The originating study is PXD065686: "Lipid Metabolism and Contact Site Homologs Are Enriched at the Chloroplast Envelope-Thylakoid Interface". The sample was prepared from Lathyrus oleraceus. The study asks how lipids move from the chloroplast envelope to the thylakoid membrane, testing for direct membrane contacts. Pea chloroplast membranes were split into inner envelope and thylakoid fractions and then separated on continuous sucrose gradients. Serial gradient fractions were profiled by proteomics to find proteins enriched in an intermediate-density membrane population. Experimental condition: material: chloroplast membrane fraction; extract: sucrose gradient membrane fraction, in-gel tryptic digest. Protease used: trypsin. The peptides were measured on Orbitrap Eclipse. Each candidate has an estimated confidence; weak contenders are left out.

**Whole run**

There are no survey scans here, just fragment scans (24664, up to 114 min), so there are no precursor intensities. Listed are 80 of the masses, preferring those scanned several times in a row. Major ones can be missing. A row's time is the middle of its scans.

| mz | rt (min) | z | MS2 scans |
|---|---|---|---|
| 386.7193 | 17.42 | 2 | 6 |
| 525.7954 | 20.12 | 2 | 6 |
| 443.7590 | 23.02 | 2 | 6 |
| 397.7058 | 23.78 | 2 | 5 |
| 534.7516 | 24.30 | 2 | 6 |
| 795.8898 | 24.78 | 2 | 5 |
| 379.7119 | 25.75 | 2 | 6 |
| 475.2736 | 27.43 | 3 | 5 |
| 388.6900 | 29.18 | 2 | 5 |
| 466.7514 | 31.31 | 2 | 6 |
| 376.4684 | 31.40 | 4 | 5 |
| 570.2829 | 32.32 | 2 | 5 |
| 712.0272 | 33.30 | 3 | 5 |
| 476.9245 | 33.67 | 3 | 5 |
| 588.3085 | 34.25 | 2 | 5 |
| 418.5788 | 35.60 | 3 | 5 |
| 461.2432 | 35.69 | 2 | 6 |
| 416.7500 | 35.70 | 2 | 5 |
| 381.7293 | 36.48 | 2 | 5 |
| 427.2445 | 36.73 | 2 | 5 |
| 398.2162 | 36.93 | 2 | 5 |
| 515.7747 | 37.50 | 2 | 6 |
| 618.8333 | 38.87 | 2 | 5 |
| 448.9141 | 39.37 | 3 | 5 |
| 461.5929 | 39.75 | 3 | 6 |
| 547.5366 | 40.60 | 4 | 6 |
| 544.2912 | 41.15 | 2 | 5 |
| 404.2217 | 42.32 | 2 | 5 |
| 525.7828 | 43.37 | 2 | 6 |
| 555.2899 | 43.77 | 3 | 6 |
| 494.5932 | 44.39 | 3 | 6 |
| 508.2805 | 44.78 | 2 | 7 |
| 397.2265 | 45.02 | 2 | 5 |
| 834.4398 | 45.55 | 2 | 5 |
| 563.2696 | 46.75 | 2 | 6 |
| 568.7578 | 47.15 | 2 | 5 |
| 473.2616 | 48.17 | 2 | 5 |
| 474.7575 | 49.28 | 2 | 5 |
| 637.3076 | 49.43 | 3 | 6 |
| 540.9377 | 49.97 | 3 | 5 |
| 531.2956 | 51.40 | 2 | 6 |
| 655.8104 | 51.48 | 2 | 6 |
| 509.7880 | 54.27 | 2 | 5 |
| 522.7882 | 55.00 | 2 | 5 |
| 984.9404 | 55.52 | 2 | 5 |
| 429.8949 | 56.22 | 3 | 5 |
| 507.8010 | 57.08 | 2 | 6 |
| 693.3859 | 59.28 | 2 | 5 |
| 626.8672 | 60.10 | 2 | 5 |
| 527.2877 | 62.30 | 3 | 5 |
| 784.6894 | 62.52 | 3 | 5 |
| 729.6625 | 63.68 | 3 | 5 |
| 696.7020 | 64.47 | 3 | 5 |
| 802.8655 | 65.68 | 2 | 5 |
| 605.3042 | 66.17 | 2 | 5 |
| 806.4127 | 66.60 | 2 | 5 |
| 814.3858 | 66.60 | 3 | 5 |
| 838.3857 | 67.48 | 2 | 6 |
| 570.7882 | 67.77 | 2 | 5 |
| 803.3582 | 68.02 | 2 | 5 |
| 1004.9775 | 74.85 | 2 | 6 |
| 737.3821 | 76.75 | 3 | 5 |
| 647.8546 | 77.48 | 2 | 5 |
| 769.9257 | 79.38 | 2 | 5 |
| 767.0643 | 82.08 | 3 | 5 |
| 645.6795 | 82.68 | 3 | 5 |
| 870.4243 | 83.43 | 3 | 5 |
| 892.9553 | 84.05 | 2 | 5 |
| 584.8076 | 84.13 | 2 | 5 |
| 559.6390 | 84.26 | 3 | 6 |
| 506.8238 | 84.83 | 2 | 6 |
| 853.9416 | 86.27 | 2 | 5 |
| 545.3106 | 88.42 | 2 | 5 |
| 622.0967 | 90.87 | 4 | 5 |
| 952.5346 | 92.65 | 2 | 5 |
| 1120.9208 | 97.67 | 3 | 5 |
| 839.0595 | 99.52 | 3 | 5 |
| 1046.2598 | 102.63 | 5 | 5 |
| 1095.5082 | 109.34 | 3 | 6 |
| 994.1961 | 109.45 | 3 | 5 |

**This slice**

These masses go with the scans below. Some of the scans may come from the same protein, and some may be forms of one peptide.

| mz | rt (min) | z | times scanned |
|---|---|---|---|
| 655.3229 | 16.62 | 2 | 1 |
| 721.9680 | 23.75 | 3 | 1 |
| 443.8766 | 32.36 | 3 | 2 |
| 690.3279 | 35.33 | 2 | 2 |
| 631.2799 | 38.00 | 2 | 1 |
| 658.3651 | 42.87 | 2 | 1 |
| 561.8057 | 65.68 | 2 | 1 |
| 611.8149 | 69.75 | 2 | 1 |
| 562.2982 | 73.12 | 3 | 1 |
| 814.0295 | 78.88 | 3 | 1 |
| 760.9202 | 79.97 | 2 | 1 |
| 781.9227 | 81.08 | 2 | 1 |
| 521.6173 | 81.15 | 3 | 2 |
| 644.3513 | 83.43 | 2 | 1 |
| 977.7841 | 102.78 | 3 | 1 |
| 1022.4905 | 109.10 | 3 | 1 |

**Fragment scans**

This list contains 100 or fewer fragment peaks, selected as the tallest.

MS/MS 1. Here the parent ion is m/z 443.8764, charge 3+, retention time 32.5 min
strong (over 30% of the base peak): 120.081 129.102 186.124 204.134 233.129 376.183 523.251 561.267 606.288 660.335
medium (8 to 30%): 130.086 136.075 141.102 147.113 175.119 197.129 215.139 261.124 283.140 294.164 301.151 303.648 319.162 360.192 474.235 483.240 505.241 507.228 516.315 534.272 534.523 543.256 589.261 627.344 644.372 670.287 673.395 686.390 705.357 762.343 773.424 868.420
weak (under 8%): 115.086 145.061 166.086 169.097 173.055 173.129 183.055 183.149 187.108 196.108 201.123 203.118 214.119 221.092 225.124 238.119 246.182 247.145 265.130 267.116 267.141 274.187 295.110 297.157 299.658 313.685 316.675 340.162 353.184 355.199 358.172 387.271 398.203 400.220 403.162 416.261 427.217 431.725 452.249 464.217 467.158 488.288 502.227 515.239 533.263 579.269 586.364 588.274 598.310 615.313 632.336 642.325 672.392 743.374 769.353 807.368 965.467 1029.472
Interpreted peaks:
mz,ion
120.08,imm F
129.10,y1-H2O
130.09,y1-NH3
136.08,imm Y
145.06,a2
147.11,y1
173.06,b2
186.12,y2-H2O
187.11,y2-NH3
204.13,y2
233.13,internal PY-CO
261.12,internal PY
267.12,internal M[Oxidation]F-CO
283.14,b3-H2O
295.11,internal M[Oxidation]F
301.15,b3
319.16,y3
358.17,y4-H2O
360.19,internal PYV
376.18,y4
398.20,b4
467.16,internal M[Oxidation]FGD
483.24,y9-CH4SO^2
488.29,internal KPYV
505.24,y5-H2O
507.23,internal PYVM[Oxidation]
515.24,y9^2
523.25,y5
543.26,b5-H2O
561.27,b5
606.29,y6-CH4SO
632.34,a6
642.33,b6-H2O
660.34,b6
670.29,y6
705.36,y7-CH4SO
743.37,b7-CH4SO
769.35,y7
807.37,b7
868.42,y8-CH4SO
965.47,y9-CH4SO
1029.47,y9
Best match: DGKPYVM[Oxidation]FGDGK
Estimated probability: 0.99
Next best: nothing close
From: Divinyl chlorophyllide a 8-vinyl-reductase, chloroplastic (KIW84_015046, A0A9D5H074)

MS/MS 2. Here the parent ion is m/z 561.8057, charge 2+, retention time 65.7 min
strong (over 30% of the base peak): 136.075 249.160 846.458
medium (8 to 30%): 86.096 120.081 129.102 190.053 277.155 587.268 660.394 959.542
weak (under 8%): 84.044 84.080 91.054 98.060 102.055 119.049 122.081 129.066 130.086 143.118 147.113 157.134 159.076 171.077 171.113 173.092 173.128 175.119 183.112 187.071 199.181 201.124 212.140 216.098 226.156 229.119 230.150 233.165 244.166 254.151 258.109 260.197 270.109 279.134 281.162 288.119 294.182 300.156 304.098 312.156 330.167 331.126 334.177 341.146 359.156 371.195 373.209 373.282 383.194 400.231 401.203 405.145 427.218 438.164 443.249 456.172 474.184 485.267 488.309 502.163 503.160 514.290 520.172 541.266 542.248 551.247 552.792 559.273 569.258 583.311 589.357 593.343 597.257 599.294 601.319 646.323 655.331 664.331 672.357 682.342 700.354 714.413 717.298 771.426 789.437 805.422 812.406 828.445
Interpreted peaks:
mz,ion
84.04,imm E-H2O
84.08,imm K-NH3
86.10,imm L/I
102.06,imm E
129.10,y1-H2O
130.09,y1-NH3
136.08,imm Y
143.12,internal LG-CO
147.11,y1
159.08,internal GE-CO
171.11,internal LG
173.09,internal AT
187.07,internal GE
201.12,internal DL-CO
229.12,internal DL
249.16,a2
258.11,internal GEA
260.20,y2
270.11,internal ATD-H2O
277.16,b2
288.12,internal ATD
300.16,internal LGE
312.16,internal TDL-H2O
330.17,internal TDL
334.18,b3
359.16,internal GEAT
371.20,internal LGEA
373.28,y3
401.20,internal ATDL
443.25,internal TDLL
488.31,y4
589.36,y5
660.39,y6
771.43,y7-H2O
789.44,y7
828.45,y8-H2O
846.46,y8
959.54,y9
Best match: YLGEATDLLK
Estimated probability: 0.99
Next best: nothing close
From: Uncharacterized protein (KIW84_041392, A0A9D5AP81)

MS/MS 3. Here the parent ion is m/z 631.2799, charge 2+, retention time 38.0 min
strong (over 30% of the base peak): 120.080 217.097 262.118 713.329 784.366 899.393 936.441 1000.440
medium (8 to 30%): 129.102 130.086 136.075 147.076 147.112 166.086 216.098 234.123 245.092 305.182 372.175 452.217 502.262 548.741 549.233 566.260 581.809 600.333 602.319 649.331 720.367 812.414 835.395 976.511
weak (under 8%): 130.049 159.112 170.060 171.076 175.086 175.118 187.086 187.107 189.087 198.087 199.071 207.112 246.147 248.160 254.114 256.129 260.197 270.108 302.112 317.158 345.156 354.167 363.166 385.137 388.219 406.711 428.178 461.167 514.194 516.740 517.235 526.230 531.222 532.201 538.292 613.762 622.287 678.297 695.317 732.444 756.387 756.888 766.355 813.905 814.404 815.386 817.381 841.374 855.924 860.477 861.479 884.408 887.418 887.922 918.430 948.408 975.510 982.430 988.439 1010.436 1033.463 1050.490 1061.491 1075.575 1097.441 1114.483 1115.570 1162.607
Interpreted peaks:
mz,ion
120.08,imm F
129.10,y1-H2O
130.09,y1-NH3
147.11,y1
198.09,internal NT-H2O
216.10,internal NT
234.12,a2
245.09,b2-NH3
248.16,y2
262.12,b2
305.18,y3
345.16,b3-H2O
363.17,b3
388.22,y4-CH4SO
452.22,y4
461.17,b4-NH3
502.26,y5-CH4SO
531.22,b5-H2O
532.20,b5-NH3
548.74,y10-H2O^2
549.23,b5
566.26,y5
649.33,y6-CH4SO
695.32,y6-H2O
713.33,y6
720.37,y7-CH4SO
766.36,y7-H2O
784.37,y7
835.40,y8-CH4SO
899.39,y8
936.44,y9-CH4SO
982.43,y9-H2O
1000.44,y9
1050.49,y10-CH4SO
1097.44,b10-H2O
1114.48,y10
Best match: FNTDAFNM[Oxidation]GTK
Estimated probability: 0.99
Next best: nothing close
From: AIG1-type G domain-containing protein (KIW84_050071, A0A9D4WKN5)

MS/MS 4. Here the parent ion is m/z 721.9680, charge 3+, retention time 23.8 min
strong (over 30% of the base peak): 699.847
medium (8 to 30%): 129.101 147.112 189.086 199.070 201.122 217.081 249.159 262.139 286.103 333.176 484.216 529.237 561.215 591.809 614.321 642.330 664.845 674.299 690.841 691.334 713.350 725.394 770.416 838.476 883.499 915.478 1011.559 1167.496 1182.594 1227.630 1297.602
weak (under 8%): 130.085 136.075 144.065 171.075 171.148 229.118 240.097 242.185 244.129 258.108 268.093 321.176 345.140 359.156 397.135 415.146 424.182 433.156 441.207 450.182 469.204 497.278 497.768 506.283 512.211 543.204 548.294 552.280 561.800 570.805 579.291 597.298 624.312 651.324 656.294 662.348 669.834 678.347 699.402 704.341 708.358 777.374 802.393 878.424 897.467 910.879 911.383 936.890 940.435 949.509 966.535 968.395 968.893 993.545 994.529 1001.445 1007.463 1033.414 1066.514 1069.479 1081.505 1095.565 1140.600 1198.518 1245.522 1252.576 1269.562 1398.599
Interpreted peaks:
mz,ion
129.10,y1-H2O
130.09,y1-NH3
136.08,imm Y
147.11,y1
201.12,a2
229.12,b2
662.35,y5
777.37,y6
910.88,y15^2
911.38,y15^2+i
940.44,y7
968.40,y16^2
968.89,y16^2+i
1069.48,y8
1198.52,y9
1269.56,y10
1398.60,y11
Best match: VEDSSTM[Oxidation]EAEEYDETREK
Estimated probability: 0.90
Next best: nothing close
From: AIG1-type G domain-containing protein (KIW84_050071, A0A9D4WKN5)

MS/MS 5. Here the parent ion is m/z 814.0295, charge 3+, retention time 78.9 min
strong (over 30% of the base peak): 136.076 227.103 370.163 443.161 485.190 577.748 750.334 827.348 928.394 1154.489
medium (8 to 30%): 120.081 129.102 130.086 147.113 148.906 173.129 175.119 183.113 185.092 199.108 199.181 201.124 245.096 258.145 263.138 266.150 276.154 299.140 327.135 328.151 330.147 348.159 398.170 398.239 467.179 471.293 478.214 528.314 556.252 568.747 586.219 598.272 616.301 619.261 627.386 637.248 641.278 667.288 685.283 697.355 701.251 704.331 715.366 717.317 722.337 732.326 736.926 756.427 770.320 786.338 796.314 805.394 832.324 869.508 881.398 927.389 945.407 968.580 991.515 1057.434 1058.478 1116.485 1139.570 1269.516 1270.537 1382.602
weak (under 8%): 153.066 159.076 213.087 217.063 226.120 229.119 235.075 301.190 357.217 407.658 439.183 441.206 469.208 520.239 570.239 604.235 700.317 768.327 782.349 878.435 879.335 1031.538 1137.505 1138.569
Interpreted peaks:
mz,ion
129.10,y1-H2O
130.09,y1-NH3
136.08,imm Y
147.11,y1
258.15,y2-H2O
276.15,y2
299.14,a2
327.14,b2
328.15,internal PET
330.15,internal SM[Oxidation]L-H2O
348.16,internal SM[Oxidation]L
398.17,b3
469.21,b4
478.21,y4
568.75,y10-H2O^2
577.75,y10^2
641.28,y5
685.28,b6
770.32,y6
827.35,y7
832.32,b7
927.39,b8-H2O
928.39,y8
945.41,b8
1057.43,y9
1058.48,b9
1154.49,y10
1269.52,y11
1382.60,y12
Best match: YYAAESM[Oxidation]LILDPETGEYSDEK
Estimated probability: 0.99
Next best: nothing close
From: Divinyl chlorophyllide a 8-vinyl-reductase, chloroplastic (KIW84_015046, A0A9D5H074)

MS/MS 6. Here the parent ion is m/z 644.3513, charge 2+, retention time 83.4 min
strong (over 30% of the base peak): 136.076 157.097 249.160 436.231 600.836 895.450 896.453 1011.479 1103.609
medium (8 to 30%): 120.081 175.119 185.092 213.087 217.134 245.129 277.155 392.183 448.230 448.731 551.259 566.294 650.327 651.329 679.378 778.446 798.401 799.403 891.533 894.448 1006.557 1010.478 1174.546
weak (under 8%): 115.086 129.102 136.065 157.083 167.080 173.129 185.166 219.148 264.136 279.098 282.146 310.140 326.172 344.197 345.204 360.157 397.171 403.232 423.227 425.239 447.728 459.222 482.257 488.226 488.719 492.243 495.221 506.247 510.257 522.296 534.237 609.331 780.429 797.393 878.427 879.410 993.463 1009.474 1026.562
Interpreted peaks:
mz,ion
136.08,imm Y
157.10,a2
167.08,b2-H2O
175.12,y1
185.09,b2
264.14,b3-H2O
282.15,b3
310.14,internal PPD
326.17,internal PDI
392.18,internal YLD
397.17,b4
403.23,y3
423.23,internal PPDI
425.24,internal PDIV
492.24,b5-H2O
510.26,b5
522.30,internal PPDIV
566.29,y4
600.84,y10^2
609.33,b6
679.38,y5
778.45,y6
891.53,y7
1006.56,y8
1103.61,y9
Best match: SPPDIVLYLDR
Estimated probability: 0.99
Next best: nothing close
From: AIG1-type G domain-containing protein (KIW84_050071, A0A9D4WKN5)

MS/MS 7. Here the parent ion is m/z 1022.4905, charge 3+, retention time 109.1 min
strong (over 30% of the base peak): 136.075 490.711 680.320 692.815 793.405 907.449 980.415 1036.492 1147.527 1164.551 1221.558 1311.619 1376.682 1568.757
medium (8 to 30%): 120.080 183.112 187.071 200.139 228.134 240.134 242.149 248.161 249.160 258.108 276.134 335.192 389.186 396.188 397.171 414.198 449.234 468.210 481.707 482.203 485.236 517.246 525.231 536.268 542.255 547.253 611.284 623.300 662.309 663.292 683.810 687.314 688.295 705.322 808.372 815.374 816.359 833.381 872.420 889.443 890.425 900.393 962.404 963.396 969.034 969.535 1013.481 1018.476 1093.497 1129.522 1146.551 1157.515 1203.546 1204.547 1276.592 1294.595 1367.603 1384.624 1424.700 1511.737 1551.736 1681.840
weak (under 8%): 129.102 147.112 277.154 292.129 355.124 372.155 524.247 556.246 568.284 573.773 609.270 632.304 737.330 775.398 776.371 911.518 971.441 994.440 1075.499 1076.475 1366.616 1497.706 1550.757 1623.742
Interpreted peaks:
mz,ion
120.08,imm F
129.10,y1-H2O
136.08,imm Y
147.11,y1
187.07,internal GE
200.14,a2
228.13,b2
242.15,internal LQ
248.16,y2
249.16,internal YI-CO
258.11,internal QE
276.13,internal FQ
277.15,internal YI
292.13,internal YQ
335.19,y3
372.16,internal QEN
389.19,internal QM[Oxidation]L
396.19,b4-H2O
397.17,b4-NH3
414.20,b4
449.23,y4
468.21,b5-NH3
485.24,b5
517.25,internal QM[Oxidation]LQ
524.25,b6-H2O
525.23,b6-NH3
536.27,y5
542.26,b6
573.77,y11-H2O^2
623.30,y6
662.31,y7-H2O
663.29,y7-NH3
680.32,y7
687.31,b7-H2O
688.30,b7-NH3
705.32,b7
775.40,y8-H2O
793.41,y8
815.37,b8-H2O
816.36,b8-NH3
833.38,b8
889.44,y9-H2O
890.43,y9-NH3
907.45,y9
962.40,b9-H2O
963.40,b9-NH3
980.42,b9
1018.48,y10-H2O
1036.49,y10
1076.48,b10-NH3
1093.50,b10
1147.53,y11-NH3
1164.55,y11
1203.55,b11-H2O
1204.55,b11-H2O+i
1221.56,b11
1294.60,y12-NH3
1311.62,y12
1366.62,b12-H2O
1367.60,b12-NH3
1384.62,b12
1424.70,y13
1497.71,b13
1511.74,y14
1550.76,y15-H2O
1551.74,y15-NH3
1568.76,y15
1623.74,b15-H2O
1681.84,y16
Best match: QVGEAGYQM[Oxidation]LQYIGSLFQENLGSSNSTK
Estimated probability: 0.99
Next best: nothing close
From: Uncharacterized protein (KIW84_041392, A0A9D5AP81)

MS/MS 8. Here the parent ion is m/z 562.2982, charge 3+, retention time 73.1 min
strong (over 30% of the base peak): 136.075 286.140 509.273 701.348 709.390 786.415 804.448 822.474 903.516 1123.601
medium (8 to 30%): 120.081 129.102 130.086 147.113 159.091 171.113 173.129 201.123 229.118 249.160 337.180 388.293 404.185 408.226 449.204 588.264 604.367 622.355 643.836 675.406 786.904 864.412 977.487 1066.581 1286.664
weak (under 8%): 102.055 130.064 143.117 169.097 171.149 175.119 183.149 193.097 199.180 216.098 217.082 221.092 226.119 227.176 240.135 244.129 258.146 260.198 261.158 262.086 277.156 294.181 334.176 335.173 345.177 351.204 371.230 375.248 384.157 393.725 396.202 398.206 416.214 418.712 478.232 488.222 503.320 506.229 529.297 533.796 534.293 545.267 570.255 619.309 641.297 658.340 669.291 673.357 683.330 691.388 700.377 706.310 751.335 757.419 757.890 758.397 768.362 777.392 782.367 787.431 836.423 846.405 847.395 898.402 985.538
Interpreted peaks:
mz,ion
102.06,imm E
129.10,y1-H2O
130.09,y1-NH3
136.08,imm Y
143.12,a2
147.11,y1
171.11,b2
193.10,internal YG-CO
201.12,internal DL-CO
221.09,internal YG
229.12,internal DL
244.13,internal DK
249.16,internal LY-CO
258.15,a3
260.20,y2
277.16,internal LY
286.14,b3
334.18,internal LYG
345.18,internal TDK
384.16,internal YGY
388.29,y3
393.73,y7-H2O^2
416.21,internal ATDK
449.20,internal GDLY
503.32,y4
533.80,y9^2
604.37,y5
619.31,b6
643.84,y11^2
675.41,y6
700.38,y12^2
757.89,y13^2
758.40,y13^2+i
777.39,y14-H2O^2
782.37,b7
804.45,y7
903.52,y8
1066.58,y9
1123.60,y10
1286.66,y11
Best match: IGDLYGYVEATDKIK
Estimated probability: 0.99
Next best: nothing close
From: Uncharacterized protein (KIW84_041392, A0A9D5AP81)
Probable second peptide in the scan: TDEKNIYISITGGFK, charge 3, m/z 562.63; its peaks: b2 217.08, y2 294.18, y3 351.20, y4 408.23, y5 509.27, b5 588.26, y6 622.36, b6 701.35, y7 709.39, y8 822.47, b7 864.41, y9 985.54

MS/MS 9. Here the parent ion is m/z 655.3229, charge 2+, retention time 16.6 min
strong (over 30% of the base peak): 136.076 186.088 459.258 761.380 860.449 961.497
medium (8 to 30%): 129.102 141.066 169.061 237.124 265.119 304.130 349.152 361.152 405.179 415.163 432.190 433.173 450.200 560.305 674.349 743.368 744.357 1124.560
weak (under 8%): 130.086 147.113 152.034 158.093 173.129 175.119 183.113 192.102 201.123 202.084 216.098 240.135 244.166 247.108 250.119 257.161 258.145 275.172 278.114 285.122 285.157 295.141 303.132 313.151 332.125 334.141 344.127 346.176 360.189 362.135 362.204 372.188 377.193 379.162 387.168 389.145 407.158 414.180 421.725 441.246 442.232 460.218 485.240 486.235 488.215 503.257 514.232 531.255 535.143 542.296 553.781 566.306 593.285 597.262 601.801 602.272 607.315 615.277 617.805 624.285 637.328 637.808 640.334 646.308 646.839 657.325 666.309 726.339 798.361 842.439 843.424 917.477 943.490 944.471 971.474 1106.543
Interpreted peaks:
mz,ion
129.10,y1-H2O
130.09,y1-NH3
136.08,imm Y
147.11,y1
158.09,a2
169.06,b2-NH3
173.13,internal TV-CO
183.11,internal TV-H2O
186.09,b2
201.12,internal TV
202.08,internal SN
216.10,internal NT
237.12,internal YT-CO
247.11,internal YT-H2O
250.12,internal NY-CO
257.16,y2-H2O
258.15,y2-NH3
265.12,internal YT
275.17,y2
278.11,internal NY
285.12,internal SNT-H2O
295.14,internal NTP-H2O
303.13,internal SNT
313.15,internal NTP
332.13,b3-NH3
349.15,b3
361.15,internal NYT-H2O
362.20,y3
372.19,y7-H2O^2
379.16,internal NYT
421.73,y8-H2O^2
432.19,b4-H2O
433.17,b4-NH3
441.25,y4-H2O
442.23,y4-NH3
450.20,b4
459.26,y4
531.26,b5-H2O
542.30,y5-H2O
553.78,y10-H2O^2
560.31,y5
657.33,y6-NH3
674.35,y6
743.37,y7-H2O
744.36,y7-NH3
761.38,y7
842.44,y8-H2O
843.42,y8-NH3
860.45,y8
943.49,y9-H2O
944.47,y9-NH3
961.50,y9
1106.54,y10-H2O
1124.56,y10
Best match: ANYTVSNTPSQK
Estimated probability: 0.99
Next best: nothing close
From: AIG1-type G domain-containing protein (KIW84_050071, A0A9D4WKN5)

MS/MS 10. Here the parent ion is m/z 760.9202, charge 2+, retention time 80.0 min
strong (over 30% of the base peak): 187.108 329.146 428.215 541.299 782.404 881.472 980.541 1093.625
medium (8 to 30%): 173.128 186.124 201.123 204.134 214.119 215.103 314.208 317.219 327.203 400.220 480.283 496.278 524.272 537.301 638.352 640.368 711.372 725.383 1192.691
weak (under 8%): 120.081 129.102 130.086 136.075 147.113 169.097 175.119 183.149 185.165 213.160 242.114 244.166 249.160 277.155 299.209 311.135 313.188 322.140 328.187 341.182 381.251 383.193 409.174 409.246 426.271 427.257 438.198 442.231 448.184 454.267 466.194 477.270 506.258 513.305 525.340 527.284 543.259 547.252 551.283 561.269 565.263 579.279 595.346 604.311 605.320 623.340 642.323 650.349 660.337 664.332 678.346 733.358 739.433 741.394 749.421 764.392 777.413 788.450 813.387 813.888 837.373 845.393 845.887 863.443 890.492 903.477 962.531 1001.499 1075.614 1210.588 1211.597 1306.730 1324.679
Interpreted peaks:
mz,ion
129.10,y1-H2O
130.09,y1-NH3
136.08,imm Y
147.11,y1
185.17,internal VL-CO
186.12,y2-H2O
187.11,a2
204.13,y2
213.16,internal VL
214.12,internal VN
215.10,b2
249.16,internal YI-CO
277.16,internal YI
299.21,y3-H2O
311.14,b3-H2O
313.19,internal VNV
317.22,y3
322.14,internal TGY
327.20,internal NVL
329.15,b3
383.19,y8-NH3^2
400.22,a4
409.17,internal STGY
426.27,internal VNVL
428.22,b4
480.28,y4
513.31,a5
524.27,b5-NH3
537.30,y5
541.30,b5
623.34,b6-NH3
638.35,y6
640.37,b6
725.38,y7
739.43,b7
764.39,y8-H2O
782.40,y8
881.47,y9
962.53,y10-H2O
980.54,y10
1075.61,y11-H2O
1093.63,y11
1192.69,y12
1306.73,y13
Best match: DVNVLVVGSTGYIGK
Estimated probability: 0.99
Next best: nothing close
From: Divinyl chlorophyllide a 8-vinyl-reductase, chloroplastic (KIW84_015046, A0A9D5H074)
Probable second peptide in the scan: SILYIPSM[Oxidation]GPLNNEEVM[Oxidation]NPK, charge 3, m/z 760.04; its peaks: b2 201.12, y2 244.17, b3 314.21, b4 477.27, y5 604.31, y6 733.36

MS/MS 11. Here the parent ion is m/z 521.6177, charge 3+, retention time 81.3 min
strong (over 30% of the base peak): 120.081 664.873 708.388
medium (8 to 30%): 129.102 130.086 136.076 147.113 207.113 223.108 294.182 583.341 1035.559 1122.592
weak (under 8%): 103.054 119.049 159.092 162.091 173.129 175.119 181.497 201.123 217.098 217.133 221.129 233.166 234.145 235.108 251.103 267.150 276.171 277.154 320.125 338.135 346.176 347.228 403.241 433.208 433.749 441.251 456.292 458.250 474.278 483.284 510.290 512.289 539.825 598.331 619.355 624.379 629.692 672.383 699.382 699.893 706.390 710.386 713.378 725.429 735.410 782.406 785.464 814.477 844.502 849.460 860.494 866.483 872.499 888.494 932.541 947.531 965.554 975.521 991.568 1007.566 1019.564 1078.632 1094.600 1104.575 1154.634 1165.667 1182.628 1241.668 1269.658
Interpreted peaks:
mz,ion
120.08,imm F
129.10,y1-H2O
130.09,y1-NH3
136.08,imm Y
147.11,y1
173.13,internal SI-CO
201.12,internal SI
207.11,a2
217.10,b2-H2O
221.13,y3^2
223.11,internal SY-CO
235.11,b2
251.10,internal SY
276.17,y2-H2O
277.15,y2-NH3
294.18,y2
320.13,internal SYS-H2O
338.14,internal SYS
433.75,y7^2
441.25,y3
456.29,internal SIVR
474.28,y8-H2O^2
483.28,y8^2
512.29,y4
539.83,y9^2
583.34,y10^2
664.87,y11^2
699.38,y12-H2O^2
708.39,y12^2
710.39,y6
849.46,y7-NH3
866.48,y7
965.55,y8
1078.63,y9
1094.60,a10
1104.58,b10-H2O
1122.59,b10
1165.67,y10
1241.67,a11
1269.66,b11
Best match: FSYSIVRPTAFFK
Estimated probability: 0.99
Next best: nothing close
From: Divinyl chlorophyllide a 8-vinyl-reductase, chloroplastic (KIW84_015046, A0A9D5H074)

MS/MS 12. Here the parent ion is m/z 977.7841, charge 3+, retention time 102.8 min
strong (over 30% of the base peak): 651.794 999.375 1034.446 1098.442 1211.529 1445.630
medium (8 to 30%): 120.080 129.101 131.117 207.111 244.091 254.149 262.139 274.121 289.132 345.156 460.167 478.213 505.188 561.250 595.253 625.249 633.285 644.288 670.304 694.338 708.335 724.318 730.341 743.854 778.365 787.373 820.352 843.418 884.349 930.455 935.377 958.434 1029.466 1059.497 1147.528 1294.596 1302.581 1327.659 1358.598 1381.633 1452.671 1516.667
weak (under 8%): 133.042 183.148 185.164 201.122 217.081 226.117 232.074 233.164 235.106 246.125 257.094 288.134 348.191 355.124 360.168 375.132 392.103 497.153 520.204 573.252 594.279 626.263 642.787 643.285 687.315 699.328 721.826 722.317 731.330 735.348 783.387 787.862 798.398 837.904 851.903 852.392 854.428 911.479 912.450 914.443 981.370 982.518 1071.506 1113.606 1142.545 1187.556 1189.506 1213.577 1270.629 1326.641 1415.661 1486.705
Interpreted peaks:
mz,ion
120.08,imm F
129.10,y1-H2O
133.04,imm C(cam)
201.12,internal IS
207.11,internal SF-CO
217.08,internal SE
232.07,internal C[Carbamidomethyl]A
235.11,internal SF
244.09,internal QD
246.13,a2
262.14,y2
274.12,b2
289.13,internal C[Carbamidomethyl]K
345.16,b3
348.19,internal SFI
360.17,internal AC[Carbamidomethyl]K
375.13,internal VDC[Carbamidomethyl]
392.10,internal C[Carbamidomethyl]AC[Carbamidomethyl]
460.17,internal SEQD
478.21,y4
505.19,b4
520.20,internal C[Carbamidomethyl]AC[Carbamidomethyl]K
561.25,y5-CH4SO
594.28,b10^2
625.25,y5
633.29,b5
642.79,b11-H2O^2
643.29,b11-NH3^2
651.79,b11^2
670.30,internal PISEQD
699.33,b12-H2O^2
708.34,b12^2
724.32,y6
730.34,b6
735.35,b13-NH3^2
743.85,b13^2
778.37,b14-H2O^2
787.37,b14^2
820.35,y7-CH4SO
843.42,b7
851.90,b15-H2O^2
852.39,b15-NH3^2
884.35,y7
912.45,b8-H2O
930.46,b8
935.38,y8-CH4SO
981.37,y8-H2O
999.38,y8
1034.45,y9-CH4SO
1059.50,b9
1098.44,y9
1147.53,y10-CH4SO
1187.56,b10
1211.53,y10
1294.60,y11-CH4SO
1302.58,b11
1358.60,y11
1381.63,y12-CH4SO
1415.66,b12
1445.63,y12
1452.67,y13-CH4SO
1486.71,b13
1516.67,y13
Best match: LC[Carbamidomethyl]AC[Carbamidomethyl]KPISEQDLASFIVDC[Carbamidomethyl]VM[Oxidation]SEDK
Estimated probability: 0.99
Next best: nothing close
From: Divinyl chlorophyllide a 8-vinyl-reductase, chloroplastic (KIW84_015046, A0A9D5H074)

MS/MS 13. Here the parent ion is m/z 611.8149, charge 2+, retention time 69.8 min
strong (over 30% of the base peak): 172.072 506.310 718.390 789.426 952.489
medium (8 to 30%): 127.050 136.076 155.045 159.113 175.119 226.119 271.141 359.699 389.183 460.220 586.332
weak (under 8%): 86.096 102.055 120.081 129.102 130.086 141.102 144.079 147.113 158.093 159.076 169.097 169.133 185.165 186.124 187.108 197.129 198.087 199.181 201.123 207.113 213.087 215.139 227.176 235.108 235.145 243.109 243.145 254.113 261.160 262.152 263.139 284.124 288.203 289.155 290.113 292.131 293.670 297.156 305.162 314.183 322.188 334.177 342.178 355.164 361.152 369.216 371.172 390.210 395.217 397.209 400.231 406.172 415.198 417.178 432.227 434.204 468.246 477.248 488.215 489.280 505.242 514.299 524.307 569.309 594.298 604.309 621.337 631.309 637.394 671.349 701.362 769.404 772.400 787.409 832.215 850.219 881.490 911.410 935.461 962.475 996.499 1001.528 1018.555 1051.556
Interpreted peaks:
mz,ion
86.10,imm L/I
120.08,imm F
136.08,imm Y
141.10,internal AP-CO
144.08,a2
155.05,b2-NH3
158.09,y1-NH3
169.10,internal AP
172.07,b2
175.12,y1
207.11,internal YA-CO
213.09,internal PD
235.11,internal YA
235.15,internal VY-CO
243.15,a3
254.11,b3-NH3
261.16,internal LF
263.14,internal VY
271.14,b3
284.12,internal APD
305.16,y2-NH3
322.19,y2
334.18,internal VYA
355.16,internal APDA
359.70,y6^2
395.22,y7^2
397.21,internal PDAL
417.18,b4-NH3
434.20,b4
477.25,a5
488.22,b5-NH3
489.28,y4-NH3
505.24,b5
506.31,y4
604.31,y5-NH3
621.34,y5
701.36,y6-NH3
718.39,y6
772.40,y7-NH3
789.43,y7
935.46,y8-NH3
952.49,y8
1051.56,y9
Best match: GNVYAPDALFR
Estimated probability: 0.99
Next best: nothing close
From: Uncharacterized protein (KIW84_041392, A0A9D5AP81)

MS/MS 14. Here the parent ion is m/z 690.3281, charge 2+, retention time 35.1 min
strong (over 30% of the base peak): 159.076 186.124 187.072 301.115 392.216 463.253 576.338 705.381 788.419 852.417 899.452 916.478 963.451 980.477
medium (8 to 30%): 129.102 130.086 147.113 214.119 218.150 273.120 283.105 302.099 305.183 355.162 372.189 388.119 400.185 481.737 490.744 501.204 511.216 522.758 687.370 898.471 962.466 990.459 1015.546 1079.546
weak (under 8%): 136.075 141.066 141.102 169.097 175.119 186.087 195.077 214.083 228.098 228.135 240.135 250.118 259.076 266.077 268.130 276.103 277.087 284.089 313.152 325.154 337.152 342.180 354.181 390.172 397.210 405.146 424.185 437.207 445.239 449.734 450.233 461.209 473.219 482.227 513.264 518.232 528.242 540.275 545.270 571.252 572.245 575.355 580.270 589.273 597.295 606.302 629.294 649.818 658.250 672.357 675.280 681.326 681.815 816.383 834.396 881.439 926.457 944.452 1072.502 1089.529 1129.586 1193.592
Interpreted peaks:
mz,ion
129.10,y1-H2O
130.09,y1-NH3
147.11,y1
159.08,a2
186.09,internal AN
186.12,internal NV-CO
187.07,b2
214.12,internal NV
218.15,y2
228.14,internal VQ
259.08,internal M[Oxidation]E-H2O
273.12,a3
276.10,internal QM[Oxidation]
277.09,internal M[Oxidation]E
283.11,b3-H2O
284.09,b3-NH3
301.12,b3
305.18,y3
342.18,internal NVQ
372.19,a4
390.17,internal M[Oxidation]EI
392.22,y4
400.19,b4
405.15,internal QM[Oxidation]E
445.24,y5-H2O
461.21,internal M[Oxidation]EIA
463.25,y5
481.74,y9-H2O^2
482.23,y9-NH3^2
490.74,y9^2
511.22,b5-NH3
518.23,internal QM[Oxidation]EI
528.24,b5
540.28,y10^2
576.34,y6
597.30,y11^2
658.25,b6-NH3
675.28,b6
681.33,precursor-H2O^2
681.82,precursor-NH3^2
687.37,y7-H2O
705.38,y7
788.42,y8-CH4SO
852.42,y8
916.48,y9-CH4SO
962.47,y9-H2O
963.45,y9-NH3
980.48,y9
1015.55,y10-CH4SO
1079.55,y10
1129.59,y11-CH4SO
1193.59,y11
Best match: DANVQM[Oxidation]EIASSAK
Estimated probability: 0.99
Next best: nothing close
From: AIG1-type G domain-containing protein (KIW84_050071, A0A9D4WKN5)

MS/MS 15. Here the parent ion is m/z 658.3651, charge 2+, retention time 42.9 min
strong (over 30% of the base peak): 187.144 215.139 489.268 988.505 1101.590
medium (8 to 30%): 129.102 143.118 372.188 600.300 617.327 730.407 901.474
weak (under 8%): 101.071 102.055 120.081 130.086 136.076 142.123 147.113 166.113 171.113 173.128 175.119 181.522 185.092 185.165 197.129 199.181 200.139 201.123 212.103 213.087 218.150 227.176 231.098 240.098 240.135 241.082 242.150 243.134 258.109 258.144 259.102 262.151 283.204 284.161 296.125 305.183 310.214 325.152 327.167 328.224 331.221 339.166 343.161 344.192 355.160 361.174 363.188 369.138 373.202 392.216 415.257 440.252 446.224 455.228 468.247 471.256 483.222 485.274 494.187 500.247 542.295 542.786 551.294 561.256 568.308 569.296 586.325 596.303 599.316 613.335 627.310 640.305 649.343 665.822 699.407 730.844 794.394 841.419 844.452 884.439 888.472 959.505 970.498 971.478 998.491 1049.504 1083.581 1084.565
Interpreted peaks:
mz,ion
101.07,imm Q
129.10,y1-H2O
130.09,y1-NH3
147.11,y1
185.09,internal PS
187.14,a2
197.13,b2-H2O
199.18,internal LL-CO
200.14,y2-H2O
201.12,y2-NH3
215.14,b2
218.15,y2
227.18,internal LL
240.14,internal LSG-H2O
242.15,internal IQ
258.14,internal LSG
305.18,y3
310.21,b3-H2O
328.22,b3
343.16,internal PSSA
372.19,internal LSGN
392.22,y4
415.26,b4
471.26,y5-H2O
489.27,y5
542.30,y11-H2O^2
542.79,y11-NH3^2
551.29,y11^2
568.31,b6-H2O
569.30,b6-NH3
586.33,b6
599.32,y6-H2O
600.30,y6-NH3
617.33,y6
699.41,b7
730.41,y7
844.45,y8
884.44,y9-NH3
901.47,y9
970.50,y10-H2O
971.48,y10-NH3
988.51,y10
1083.58,y11-H2O
1084.57,y11-NH3
1101.59,y11
Best match: TLLSGNIQPSSAK
Estimated probability: 0.99
Next best: nothing close
From: Uncharacterized protein (KIW84_041392, A0A9D5AP81)

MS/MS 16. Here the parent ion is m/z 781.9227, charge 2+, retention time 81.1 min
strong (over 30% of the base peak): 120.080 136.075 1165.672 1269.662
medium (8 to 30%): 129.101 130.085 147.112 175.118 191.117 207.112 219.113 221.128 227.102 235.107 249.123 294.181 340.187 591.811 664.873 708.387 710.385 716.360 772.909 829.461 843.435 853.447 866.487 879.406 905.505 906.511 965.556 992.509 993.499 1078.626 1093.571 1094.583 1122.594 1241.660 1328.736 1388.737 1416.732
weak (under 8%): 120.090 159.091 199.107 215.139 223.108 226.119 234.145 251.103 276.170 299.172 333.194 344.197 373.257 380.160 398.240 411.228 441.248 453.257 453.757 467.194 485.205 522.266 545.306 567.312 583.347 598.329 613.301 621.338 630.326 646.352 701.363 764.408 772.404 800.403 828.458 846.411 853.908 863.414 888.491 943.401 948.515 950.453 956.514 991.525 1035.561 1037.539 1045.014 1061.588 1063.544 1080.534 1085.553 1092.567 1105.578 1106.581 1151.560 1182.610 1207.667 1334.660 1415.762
The same neutral mass as scan 11, at another charge and at about the same time. The peaks in common include that scan's y2, y3, y6, y7, y8, y10, y11^2 and y12^2.
Interpreted peaks:
mz,ion
120.08,imm F
129.10,y1-H2O
130.09,y1-NH3
136.08,imm Y
147.11,y1
191.12,internal AF-CO
199.11,internal PT
207.11,a2
219.11,internal AF
223.11,internal SY-CO
235.11,b2
251.10,internal SY
276.17,y2-H2O
294.18,y2
380.16,b3-H2O
441.25,y3
467.19,b4-H2O
485.21,b4
664.87,y11^2
708.39,y12^2
710.39,y6
772.91,precursor-H2O^2
853.45,b7
866.49,y7
965.56,y8
1122.59,b10
1165.67,y10
1241.66,a11
1269.66,b11
1328.74,y11
1388.74,a12
1415.76,y12
1416.73,b12
Best match: FSYSIVRPTAFFK
Estimated probability: 0.99
Next best: nothing close
From: Divinyl chlorophyllide a 8-vinyl-reductase, chloroplastic (KIW84_015046, A0A9D5H074)

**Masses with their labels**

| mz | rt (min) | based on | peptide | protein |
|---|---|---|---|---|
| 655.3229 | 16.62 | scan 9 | ANYTVSNTPSQK | AIG1-type G domain-containing protein (A0A9D4WKN5) |
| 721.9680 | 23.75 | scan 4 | VEDSSTM[Oxidation]EAEEYDETREK | AIG1-type G domain-containing protein (A0A9D4WKN5) |
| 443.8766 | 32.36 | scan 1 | DGKPYVM[Oxidation]FGDGK | Divinyl chlorophyllide a 8-vinyl-reductase, chloroplastic (A0A9D5H074) |
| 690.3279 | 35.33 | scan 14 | DANVQM[Oxidation]EIASSAK | AIG1-type G domain-containing protein (A0A9D4WKN5) |
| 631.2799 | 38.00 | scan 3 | FNTDAFNM[Oxidation]GTK | AIG1-type G domain-containing protein (A0A9D4WKN5) |
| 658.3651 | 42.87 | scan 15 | TLLSGNIQPSSAK | Uncharacterized protein (A0A9D5AP81) |
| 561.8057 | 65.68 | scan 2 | YLGEATDLLK | Uncharacterized protein (A0A9D5AP81) |
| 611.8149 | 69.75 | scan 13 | GNVYAPDALFR | Uncharacterized protein (A0A9D5AP81) |
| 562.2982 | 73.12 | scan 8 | IGDLYGYVEATDKIK | Uncharacterized protein (A0A9D5AP81) |
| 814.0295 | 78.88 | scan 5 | YYAAESM[Oxidation]LILDPETGEYSDEK | Divinyl chlorophyllide a 8-vinyl-reductase, chloroplastic (A0A9D5H074) |
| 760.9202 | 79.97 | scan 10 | DVNVLVVGSTGYIGK | Divinyl chlorophyllide a 8-vinyl-reductase, chloroplastic (A0A9D5H074) |
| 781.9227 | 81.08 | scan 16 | FSYSIVRPTAFFK | Divinyl chlorophyllide a 8-vinyl-reductase, chloroplastic (A0A9D5H074) |
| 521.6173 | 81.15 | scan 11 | FSYSIVRPTAFFK | Divinyl chlorophyllide a 8-vinyl-reductase, chloroplastic (A0A9D5H074) |
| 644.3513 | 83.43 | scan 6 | SPPDIVLYLDR | AIG1-type G domain-containing protein (A0A9D4WKN5) |
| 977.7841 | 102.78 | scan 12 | LC[Carbamidomethyl]AC[Carbamidomethyl]KPISEQDLASFIVDC[Carbamidomethyl]VM[Oxidation]SEDK | Divinyl chlorophyllide a 8-vinyl-reductase, chloroplastic (A0A9D5H074) |
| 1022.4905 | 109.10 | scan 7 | QVGEAGYQM[Oxidation]LQYIGSLFQENLGSSNSTK | Uncharacterized protein (A0A9D5AP81) |

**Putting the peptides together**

- Scans 1, 5, 10, 11, 12 and 16: 5 peptides of Divinyl chlorophyllide a 8-vinyl-reductase, chloroplastic (KIW84_015046, A0A9D5H074). These scans cover residues 132-146, 285-297, 308-344 and 414-434 of its 477 residues.
- Scans 2, 7, 8, 13 and 15: 5 peptides of Uncharacterized protein (KIW84_041392, A0A9D5AP81). These scans cover residues 188-202, 238-265, 476-485, 548-560 and 657-667 of its 726 residues.
- Scans 3, 4, 6, 9 and 14: 5 peptides of AIG1-type G domain-containing protein (KIW84_050071, A0A9D4WKN5). These scans cover residues 431-460, 557-567, 613-623 and 967-979 of its 1163 residues.